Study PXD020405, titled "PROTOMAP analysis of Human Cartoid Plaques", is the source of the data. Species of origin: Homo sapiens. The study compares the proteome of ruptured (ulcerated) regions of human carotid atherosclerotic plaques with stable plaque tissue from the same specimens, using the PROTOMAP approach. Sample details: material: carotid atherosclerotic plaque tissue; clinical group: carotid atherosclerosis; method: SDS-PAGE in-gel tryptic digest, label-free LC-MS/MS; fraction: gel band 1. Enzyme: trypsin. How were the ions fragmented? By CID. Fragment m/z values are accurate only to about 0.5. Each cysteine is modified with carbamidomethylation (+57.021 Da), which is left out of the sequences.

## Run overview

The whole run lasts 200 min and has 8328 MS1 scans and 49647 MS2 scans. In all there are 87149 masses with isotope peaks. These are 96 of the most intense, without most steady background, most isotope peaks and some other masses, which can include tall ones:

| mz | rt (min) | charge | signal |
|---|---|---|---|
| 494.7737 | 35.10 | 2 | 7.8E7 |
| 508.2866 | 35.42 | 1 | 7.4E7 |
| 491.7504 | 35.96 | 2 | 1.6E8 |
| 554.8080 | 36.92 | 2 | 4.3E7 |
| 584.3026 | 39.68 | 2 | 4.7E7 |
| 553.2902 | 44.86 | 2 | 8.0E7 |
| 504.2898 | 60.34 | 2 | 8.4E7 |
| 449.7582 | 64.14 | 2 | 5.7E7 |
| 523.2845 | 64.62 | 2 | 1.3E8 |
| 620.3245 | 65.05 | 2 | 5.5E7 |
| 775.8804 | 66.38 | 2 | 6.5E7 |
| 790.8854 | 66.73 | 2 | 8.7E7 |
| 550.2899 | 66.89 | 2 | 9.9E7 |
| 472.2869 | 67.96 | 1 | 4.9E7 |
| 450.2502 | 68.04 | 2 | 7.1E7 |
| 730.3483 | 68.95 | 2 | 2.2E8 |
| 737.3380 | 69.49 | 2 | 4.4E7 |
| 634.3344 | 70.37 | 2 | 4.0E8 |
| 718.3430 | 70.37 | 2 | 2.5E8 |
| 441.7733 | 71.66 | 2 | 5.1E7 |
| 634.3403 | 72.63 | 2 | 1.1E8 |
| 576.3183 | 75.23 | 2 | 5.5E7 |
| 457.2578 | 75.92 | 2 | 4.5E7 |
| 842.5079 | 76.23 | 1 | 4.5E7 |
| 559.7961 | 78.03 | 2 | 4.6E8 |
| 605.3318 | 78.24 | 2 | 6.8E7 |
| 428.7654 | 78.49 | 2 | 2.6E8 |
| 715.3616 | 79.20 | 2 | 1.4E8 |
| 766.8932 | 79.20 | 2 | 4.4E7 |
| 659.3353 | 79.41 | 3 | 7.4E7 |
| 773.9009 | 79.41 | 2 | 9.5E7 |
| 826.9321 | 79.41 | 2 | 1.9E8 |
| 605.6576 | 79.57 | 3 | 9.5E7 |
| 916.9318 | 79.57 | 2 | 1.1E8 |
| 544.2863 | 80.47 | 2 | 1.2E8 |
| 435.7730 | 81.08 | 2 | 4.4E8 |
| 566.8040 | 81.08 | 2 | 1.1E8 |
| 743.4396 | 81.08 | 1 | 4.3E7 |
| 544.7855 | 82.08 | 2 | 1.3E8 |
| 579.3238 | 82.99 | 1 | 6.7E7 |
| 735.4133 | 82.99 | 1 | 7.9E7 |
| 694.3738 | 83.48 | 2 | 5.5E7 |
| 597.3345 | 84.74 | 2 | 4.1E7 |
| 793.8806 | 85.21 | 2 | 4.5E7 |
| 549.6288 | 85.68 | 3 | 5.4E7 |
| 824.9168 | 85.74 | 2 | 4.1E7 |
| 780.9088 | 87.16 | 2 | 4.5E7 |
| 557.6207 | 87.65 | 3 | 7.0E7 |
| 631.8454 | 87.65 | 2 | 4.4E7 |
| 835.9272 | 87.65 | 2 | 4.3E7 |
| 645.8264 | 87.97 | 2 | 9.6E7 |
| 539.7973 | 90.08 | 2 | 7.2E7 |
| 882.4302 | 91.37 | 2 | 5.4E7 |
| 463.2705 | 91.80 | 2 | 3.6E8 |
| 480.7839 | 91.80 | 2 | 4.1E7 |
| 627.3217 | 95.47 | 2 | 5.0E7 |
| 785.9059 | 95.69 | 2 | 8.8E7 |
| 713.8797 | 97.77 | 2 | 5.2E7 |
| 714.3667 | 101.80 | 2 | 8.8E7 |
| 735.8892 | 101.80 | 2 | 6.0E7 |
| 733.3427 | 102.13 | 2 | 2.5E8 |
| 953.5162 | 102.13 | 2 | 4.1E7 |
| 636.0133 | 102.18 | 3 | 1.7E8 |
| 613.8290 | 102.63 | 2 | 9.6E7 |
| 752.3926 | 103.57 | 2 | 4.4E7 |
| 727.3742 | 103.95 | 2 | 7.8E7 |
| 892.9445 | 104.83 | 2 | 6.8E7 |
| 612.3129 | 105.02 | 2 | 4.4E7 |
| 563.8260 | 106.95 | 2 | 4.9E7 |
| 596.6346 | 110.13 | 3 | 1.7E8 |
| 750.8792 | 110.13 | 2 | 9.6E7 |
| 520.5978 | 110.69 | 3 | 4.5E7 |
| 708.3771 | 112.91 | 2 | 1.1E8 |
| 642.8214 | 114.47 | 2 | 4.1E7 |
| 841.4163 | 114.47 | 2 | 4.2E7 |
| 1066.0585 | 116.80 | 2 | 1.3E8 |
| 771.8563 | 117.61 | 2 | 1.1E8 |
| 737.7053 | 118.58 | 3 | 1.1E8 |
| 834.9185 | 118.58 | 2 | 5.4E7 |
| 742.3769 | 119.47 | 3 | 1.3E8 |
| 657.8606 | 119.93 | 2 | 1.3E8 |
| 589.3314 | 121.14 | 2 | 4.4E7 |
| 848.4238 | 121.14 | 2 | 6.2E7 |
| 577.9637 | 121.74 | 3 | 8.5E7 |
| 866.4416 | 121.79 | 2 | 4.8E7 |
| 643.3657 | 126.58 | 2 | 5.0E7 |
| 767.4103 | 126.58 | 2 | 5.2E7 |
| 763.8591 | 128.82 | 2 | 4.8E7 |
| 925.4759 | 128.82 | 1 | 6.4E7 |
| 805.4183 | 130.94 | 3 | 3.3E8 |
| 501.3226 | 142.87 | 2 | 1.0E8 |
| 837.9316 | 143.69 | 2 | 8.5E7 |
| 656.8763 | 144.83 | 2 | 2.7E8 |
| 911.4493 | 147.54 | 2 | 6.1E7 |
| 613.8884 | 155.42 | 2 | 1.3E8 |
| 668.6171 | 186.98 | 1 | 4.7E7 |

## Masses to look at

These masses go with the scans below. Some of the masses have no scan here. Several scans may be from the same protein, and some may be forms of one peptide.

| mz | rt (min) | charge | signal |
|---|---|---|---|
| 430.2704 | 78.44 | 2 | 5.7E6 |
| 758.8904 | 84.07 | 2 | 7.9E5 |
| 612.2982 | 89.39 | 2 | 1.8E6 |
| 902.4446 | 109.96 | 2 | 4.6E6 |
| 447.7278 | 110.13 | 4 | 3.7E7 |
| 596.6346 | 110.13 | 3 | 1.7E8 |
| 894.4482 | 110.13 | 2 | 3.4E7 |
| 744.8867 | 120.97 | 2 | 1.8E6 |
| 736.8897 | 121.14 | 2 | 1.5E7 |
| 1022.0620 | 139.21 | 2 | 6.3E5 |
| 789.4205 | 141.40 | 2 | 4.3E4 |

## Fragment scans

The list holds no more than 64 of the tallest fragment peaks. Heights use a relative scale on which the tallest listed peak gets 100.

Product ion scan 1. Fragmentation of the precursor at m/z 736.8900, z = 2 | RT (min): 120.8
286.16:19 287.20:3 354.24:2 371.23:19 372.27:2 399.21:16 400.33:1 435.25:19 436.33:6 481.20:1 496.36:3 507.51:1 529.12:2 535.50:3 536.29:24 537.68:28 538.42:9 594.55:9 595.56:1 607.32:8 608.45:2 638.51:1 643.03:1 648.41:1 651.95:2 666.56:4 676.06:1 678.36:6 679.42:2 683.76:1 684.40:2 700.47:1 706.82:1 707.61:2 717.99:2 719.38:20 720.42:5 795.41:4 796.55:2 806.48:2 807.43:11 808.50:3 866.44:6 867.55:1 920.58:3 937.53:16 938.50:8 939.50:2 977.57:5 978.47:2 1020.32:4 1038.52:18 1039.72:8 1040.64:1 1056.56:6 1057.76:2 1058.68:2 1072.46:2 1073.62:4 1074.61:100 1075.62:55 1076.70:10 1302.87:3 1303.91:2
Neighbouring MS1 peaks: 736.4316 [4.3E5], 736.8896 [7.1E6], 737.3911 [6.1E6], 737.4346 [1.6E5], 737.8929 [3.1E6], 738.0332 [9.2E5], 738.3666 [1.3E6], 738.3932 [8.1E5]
Interpreted peaks: y3 +PYR 435.25; y4 +T 536.29; y5 +A 607.32; y6 +A 678.36; y7 +E 807.43; y8 +L 920.58; y9 +G 977.57; y10 +P 1074.61; y10++ 537.68; y11++ +I 594.55; y12++ +D 651.95; b3 +AVD 286.16; b4 +I 399.21; b5 +P 496.36; b8 +GLE 795.41; b9 +A 866.44; b10 +A 937.53; b11 +T 1038.52; y10-H2O 1056.56; b7-H2O 648.41; a4 371.23; b4 M+1 400.33; y3 M+1 436.33; y5 M+1 608.45; y6 M+1 679.42; b8 M+1 796.55; y7 M+1 808.50; b9 M+1 867.55; b10 M+1 938.50; y9 M+1 978.47; y10 M+1 1075.62
Ranked matches: {"AVDIPGLEAATPYR": 0.99}

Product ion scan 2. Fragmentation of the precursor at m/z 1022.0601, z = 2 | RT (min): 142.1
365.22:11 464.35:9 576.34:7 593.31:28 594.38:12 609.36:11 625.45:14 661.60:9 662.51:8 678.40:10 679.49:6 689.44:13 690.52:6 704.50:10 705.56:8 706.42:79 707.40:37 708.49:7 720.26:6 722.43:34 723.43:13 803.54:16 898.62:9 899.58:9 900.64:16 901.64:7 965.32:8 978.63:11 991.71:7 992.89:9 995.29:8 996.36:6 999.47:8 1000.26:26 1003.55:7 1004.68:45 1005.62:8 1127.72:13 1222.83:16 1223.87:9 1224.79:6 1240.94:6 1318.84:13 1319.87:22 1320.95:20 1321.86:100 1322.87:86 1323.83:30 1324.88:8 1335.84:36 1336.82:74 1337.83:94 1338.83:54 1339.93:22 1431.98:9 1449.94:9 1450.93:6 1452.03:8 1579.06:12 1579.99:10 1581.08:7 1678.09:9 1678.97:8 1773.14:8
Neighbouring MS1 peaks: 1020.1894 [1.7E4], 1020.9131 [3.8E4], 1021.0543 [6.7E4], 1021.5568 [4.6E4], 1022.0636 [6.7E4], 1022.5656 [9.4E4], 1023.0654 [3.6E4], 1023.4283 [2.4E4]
Interpreted peaks: no assignments
Ranked matches: no confident match

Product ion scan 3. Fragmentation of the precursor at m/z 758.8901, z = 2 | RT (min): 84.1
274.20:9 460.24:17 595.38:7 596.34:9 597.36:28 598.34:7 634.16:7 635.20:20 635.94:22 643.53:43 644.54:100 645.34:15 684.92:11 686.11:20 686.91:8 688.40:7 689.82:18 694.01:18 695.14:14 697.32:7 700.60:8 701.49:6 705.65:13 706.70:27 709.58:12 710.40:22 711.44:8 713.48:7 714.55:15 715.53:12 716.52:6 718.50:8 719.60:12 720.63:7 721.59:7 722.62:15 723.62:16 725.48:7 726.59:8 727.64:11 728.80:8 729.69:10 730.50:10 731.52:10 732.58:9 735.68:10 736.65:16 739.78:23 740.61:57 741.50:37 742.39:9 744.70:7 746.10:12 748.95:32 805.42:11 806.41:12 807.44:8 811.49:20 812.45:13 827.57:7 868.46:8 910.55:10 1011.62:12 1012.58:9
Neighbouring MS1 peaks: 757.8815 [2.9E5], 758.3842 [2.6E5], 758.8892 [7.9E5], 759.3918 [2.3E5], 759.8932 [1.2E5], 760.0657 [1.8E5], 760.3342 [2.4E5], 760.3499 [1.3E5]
Interpreted peaks: y2 +VR 274.20; y4 +GE 460.24; y5 +H 597.36; y6 +L 710.40; y7 +T 811.49; y8 +V 910.55; y9 +T 1011.62; y11++ +P[Oxidation]Y 644.54; y13++ +GT 723.62; b7-H2O 688.40; y5 M+1 598.34; y6 M+1 711.44; y7 M+1 812.45; y9 M+1 1012.58
Ranked matches: {"AGTP[Oxidation]YTVTLHGEVR": 0.70}

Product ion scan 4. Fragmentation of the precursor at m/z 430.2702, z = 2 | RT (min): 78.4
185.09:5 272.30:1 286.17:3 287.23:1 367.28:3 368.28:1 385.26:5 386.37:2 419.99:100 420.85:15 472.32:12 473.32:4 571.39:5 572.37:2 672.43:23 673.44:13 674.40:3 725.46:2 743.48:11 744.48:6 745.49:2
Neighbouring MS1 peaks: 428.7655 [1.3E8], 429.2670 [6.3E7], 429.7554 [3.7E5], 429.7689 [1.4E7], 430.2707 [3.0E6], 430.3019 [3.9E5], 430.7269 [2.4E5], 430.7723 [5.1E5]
Interpreted peaks: no assignments
Ranked matches: {"KGSLSVLR": 0.90}

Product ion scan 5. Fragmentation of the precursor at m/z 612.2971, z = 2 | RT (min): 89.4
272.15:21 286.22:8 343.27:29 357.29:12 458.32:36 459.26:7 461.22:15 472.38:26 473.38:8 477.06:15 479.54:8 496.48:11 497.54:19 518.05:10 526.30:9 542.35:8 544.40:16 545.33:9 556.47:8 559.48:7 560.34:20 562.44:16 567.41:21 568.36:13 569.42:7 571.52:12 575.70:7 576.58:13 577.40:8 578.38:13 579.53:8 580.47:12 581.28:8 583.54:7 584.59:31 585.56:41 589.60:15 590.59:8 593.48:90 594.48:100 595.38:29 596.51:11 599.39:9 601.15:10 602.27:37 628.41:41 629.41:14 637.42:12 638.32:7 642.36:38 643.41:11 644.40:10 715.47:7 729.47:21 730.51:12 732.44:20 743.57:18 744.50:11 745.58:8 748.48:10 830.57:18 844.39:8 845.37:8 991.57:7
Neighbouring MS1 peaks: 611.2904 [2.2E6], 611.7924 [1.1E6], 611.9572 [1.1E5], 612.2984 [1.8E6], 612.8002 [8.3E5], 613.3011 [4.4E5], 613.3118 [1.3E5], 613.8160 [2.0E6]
Interpreted peaks: no assignments
Ranked matches: unknown

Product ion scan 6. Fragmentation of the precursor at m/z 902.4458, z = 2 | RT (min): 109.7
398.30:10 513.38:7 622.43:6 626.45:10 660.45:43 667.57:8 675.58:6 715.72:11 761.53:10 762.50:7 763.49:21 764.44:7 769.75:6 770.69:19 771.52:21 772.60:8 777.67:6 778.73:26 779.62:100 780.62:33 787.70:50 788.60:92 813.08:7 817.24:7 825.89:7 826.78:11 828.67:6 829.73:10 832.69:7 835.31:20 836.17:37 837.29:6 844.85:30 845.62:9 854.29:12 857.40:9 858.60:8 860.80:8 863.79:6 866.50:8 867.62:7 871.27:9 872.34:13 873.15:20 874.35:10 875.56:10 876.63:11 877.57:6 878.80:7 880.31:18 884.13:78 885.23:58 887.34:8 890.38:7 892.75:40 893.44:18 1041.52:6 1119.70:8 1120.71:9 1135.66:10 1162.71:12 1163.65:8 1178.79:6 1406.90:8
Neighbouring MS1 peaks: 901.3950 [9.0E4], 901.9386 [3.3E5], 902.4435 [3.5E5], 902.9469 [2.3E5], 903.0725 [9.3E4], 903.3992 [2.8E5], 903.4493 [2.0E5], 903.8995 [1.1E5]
Interpreted peaks: y3 +HNK 398.30; y4 +D 513.38; y5 +L 626.45; y6 +H[Oxidation] 779.62; y9 +NEL 1135.66; y11++ +TL 675.58; y13++ +PE 788.60; y14++ +L 844.85; b10 1178.79; b12 +LD 1406.90; y14-H2O++ 836.17; prec-H2O++ 893.44; y6 M+1 780.62
Ranked matches: {"DLPETLNELH[Oxidation]LDHNK": 0.35, "DLP[Oxidation]ETLNELHLDHNK": 0.35}
Positional isomers that this scan does not fully resolve.

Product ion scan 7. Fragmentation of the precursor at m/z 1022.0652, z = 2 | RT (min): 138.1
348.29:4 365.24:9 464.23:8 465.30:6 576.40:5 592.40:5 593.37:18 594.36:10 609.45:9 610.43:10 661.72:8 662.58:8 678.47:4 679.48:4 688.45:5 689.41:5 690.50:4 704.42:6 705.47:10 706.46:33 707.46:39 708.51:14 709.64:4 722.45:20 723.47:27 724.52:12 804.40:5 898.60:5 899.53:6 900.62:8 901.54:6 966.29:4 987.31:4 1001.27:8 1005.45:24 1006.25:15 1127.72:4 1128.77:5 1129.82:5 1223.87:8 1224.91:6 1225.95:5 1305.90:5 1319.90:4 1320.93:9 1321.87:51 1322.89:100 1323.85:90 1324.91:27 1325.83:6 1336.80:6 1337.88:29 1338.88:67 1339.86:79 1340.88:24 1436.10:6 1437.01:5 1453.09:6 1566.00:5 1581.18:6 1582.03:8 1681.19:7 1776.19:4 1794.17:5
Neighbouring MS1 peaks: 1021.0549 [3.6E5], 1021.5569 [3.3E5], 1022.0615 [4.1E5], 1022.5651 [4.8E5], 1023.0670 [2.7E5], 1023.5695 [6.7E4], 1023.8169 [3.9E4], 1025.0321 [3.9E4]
Interpreted peaks: y12 1337.88; b3 +NHL 365.24; b4 +V 464.23; b5 +E 593.37; b6 +I 706.46; b8 +PP 900.62; b10 +NL 1127.72; y8-H2O 898.60; y8-NH3 899.53; y12-H2O 1319.90; b3-NH3 348.29; b5-NH3 576.40; b6-H2O 688.45; b6-NH3 689.41; a6 678.47; b11-NH3 or y11-NH3 1223.87
Ranked matches: {"NHLVEIPPNLP[Oxidation]SSLVELR": 0.25, "NHLVEIP[Oxidation]PNLPSSLVELR": 0.10}
Positional isomers that this scan does not fully resolve.

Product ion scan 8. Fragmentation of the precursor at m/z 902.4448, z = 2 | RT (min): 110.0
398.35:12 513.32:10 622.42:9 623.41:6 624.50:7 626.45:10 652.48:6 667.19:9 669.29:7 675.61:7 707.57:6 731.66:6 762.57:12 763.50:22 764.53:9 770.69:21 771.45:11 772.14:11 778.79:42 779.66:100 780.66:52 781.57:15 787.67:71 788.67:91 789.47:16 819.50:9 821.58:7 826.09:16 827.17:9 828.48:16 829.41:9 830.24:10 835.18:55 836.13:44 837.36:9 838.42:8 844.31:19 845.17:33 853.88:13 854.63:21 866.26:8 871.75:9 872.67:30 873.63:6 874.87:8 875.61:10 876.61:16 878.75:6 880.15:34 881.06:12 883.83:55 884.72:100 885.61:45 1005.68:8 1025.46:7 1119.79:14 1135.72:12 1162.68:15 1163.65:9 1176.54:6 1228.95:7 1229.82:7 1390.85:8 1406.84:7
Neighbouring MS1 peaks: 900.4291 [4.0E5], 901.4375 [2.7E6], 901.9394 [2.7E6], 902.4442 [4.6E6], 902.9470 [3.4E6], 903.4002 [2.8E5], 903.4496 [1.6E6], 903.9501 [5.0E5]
Interpreted peaks: y3 +HNK 398.35; y4 +D 513.32; y5 +L 626.45; y6 +H 763.50; y7 +L 876.61; y8 +E 1005.68; y9 +N 1119.79; y13++ 788.67; y14++ +L 845.17; b12 1406.84; y6 M+1 764.53
Ranked matches: {"DLP[Oxidation]ETLNELHLDHNK": 0.40, "DLPETLNELH[Oxidation]LDHNK": 0.25}
Positional isomers that this scan does not fully resolve.

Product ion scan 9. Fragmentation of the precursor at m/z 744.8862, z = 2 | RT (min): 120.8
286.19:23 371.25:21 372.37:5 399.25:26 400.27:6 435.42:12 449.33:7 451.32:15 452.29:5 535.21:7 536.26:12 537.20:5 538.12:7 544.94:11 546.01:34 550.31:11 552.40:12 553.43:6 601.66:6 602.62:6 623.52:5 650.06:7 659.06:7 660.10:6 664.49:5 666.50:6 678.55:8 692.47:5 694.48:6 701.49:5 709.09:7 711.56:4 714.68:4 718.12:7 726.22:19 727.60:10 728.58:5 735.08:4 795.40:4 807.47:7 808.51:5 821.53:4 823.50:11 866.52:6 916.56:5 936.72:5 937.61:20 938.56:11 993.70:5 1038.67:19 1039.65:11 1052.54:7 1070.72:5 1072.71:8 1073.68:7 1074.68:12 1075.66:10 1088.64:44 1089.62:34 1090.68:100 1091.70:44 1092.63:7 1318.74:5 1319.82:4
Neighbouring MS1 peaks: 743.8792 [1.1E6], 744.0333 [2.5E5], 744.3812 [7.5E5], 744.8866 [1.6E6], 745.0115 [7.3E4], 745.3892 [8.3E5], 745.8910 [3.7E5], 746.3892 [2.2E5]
Against scan 1, the neutral mass is about 15.99 Da heavier. Shared peaks include scan 1's b3, b4, b8, b9, b10 and b11. Moved by the same mass: that scan's y3 to 451.32, y4 to 552.40, y5 to 623.52, y6 to 694.48, y7 to 823.50.
Interpreted peaks: y3 +P[Oxidation]YR 451.32; y4 +T 552.40; y5 +A 623.52; y6 +A 694.48; y7 +E 823.50; y8 +L 936.72; y9 +G 993.70; y10 +P 1090.68; y10++ 546.01; y12 +DI 1318.74; b3 +AVD 286.19; b4 +I 399.25; b6 +PG 553.43; b7 +L 666.50; b8 +E 795.40; b9 +A 866.52; b10 +A 937.61; b11 +T 1038.67; y10-H2O 1072.71; a4 371.25; b4 M+1 400.27; y3 M+1 452.29; b10 M+1 938.56; b11 M+1 1039.65; y10 M+1 1091.70; y12 M+1 1319.82
Ranked matches: {"AVDIPGLEAATP[Oxidation]YR": 0.70}

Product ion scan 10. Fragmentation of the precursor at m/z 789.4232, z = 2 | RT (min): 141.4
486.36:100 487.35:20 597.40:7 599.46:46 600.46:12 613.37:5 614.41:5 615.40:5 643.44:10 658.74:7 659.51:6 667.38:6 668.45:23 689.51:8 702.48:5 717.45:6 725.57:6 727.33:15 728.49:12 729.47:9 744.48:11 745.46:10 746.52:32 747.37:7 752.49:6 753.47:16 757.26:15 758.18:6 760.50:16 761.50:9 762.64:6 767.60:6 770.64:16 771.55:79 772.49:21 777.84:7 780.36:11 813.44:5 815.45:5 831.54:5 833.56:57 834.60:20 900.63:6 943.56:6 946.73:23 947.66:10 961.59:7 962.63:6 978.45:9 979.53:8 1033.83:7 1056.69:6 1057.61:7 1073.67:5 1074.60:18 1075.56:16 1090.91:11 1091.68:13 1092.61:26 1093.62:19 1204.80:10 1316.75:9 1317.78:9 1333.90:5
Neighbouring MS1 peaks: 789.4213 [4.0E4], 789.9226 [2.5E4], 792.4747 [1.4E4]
Interpreted peaks: y4 486.36; y5 +L 599.46; y6 +F 746.52; y7 +S 833.56; y8 +L 946.73; y11 +NGS 1204.80; y12 +E 1333.90; y12++ 667.38; b7 745.46; b9 +SF 979.53; b10 +L 1092.61; y10-NH3 1073.67; y12-NH3 1316.75; b6-H2O 614.41; b7-H2O 727.33; b9-H2O 961.59; b10-H2O 1074.60; a7 717.45; prec-H2O++ 780.36; y4 M+1 487.35; y5 M+1 600.46; y6 M+1 747.37; y7 M+1 834.60; y8 M+1 947.66; b10 M+1 1093.62; y12-NH3 M+1 1317.78
Ranked matches: {"MIENGSLSFLPTLR": 0.99}

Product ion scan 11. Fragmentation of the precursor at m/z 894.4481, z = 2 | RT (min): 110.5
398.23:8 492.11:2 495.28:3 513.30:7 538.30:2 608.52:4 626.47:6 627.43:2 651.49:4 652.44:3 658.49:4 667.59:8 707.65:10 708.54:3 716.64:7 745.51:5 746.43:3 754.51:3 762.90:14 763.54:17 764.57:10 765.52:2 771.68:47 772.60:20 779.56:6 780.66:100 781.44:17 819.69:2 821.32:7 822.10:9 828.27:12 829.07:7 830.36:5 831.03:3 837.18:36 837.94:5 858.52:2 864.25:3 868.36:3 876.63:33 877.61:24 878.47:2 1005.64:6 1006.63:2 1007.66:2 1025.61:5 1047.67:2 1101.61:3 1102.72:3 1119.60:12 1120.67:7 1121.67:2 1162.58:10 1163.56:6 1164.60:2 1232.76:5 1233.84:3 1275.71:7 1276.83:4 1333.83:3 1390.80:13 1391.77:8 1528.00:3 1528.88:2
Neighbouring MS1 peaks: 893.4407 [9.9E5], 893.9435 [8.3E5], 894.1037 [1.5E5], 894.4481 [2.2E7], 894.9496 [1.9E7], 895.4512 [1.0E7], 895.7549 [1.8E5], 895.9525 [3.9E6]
Interpreted peaks: y3 +HNK 398.23; y4 +D 513.30; y5 +L 626.47; y6 +H 763.54; y7 +L 876.63; y8 +E 1005.64; y9 +N 1119.60; y10 +L 1232.76; y11 +T 1333.83; y11++ 667.59; y13++ +PE 780.66; y14++ +L 837.18; b9 1025.61; b10 +H 1162.58; b11 +L 1275.71; b12 +D 1390.80; y4-H2O 495.28; y6-H2O 745.51; y7-H2O 858.52; y9-H2O 1101.61; y13-H2O++ 771.68; y14-H2O++ 828.27; b5-H2O 538.30; b6-H2O 651.49; b9-H2O 1007.66; y5 M+1 627.43; y6 M+1 764.57; y7 M+1 877.61; y8 M+1 1006.63; y9 M+1 1120.67; b10 M+1 1163.56; y10 M+1 1233.84; b11 M+1 1276.83; b12 M+1 1391.77
Ranked matches: {"DLPETLNELHLDHNK": 0.99}

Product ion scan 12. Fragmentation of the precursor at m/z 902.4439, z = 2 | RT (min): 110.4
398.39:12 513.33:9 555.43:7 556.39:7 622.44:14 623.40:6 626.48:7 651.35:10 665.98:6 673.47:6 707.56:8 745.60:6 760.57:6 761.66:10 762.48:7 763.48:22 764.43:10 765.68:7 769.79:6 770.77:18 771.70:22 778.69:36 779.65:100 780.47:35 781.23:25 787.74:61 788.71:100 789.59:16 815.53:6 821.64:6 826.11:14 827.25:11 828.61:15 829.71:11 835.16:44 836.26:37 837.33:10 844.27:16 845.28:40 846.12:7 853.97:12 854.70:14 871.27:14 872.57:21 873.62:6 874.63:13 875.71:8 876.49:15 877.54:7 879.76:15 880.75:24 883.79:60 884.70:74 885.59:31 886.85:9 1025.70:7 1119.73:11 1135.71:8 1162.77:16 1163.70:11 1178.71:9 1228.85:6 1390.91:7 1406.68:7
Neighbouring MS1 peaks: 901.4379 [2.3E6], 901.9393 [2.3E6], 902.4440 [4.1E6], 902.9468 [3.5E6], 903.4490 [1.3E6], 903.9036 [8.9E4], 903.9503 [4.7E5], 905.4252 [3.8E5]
Interpreted peaks: no assignments
Ranked matches: no reliable match

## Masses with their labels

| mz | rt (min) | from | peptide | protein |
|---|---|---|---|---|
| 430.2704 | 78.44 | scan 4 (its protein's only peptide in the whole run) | KGSLSVLR | SCN10A (rests on one peptide) |
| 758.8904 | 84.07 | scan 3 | AGTP[Oxidation]YTVTLHGEVR (uncertain) | TNC, if the peptide is right |
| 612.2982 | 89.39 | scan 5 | unassigned | - |
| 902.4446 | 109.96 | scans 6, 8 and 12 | DLP[Oxidation]ETLNELHLDHNK (only a guess) | BGN, if the peptide is right |
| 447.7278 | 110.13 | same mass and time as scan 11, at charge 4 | DLPETLNELHLDHNK | BGN |
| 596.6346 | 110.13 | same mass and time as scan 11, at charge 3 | DLPETLNELHLDHNK | BGN |
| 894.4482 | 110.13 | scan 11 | DLPETLNELHLDHNK | BGN |
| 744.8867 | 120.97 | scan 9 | AVDIPGLEAATP[Oxidation]YR (uncertain) | TNC, if the peptide is right |
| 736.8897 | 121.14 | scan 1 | AVDIPGLEAATPYR | TNC |
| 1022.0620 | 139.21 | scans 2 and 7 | NHLVEIPPNLP[Oxidation]SSLVELR (only a guess) | BGN, if the peptide is right |
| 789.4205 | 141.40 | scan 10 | MIENGSLSFLPTLR | BGN |

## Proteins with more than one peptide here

- Scans 10 and 11: 2 peptides of Biglycan (BGN, P21810). These scans cover residues 226-240 and 267-280 of its 368 residues. Scans 6, 7 and 8 may belong here too.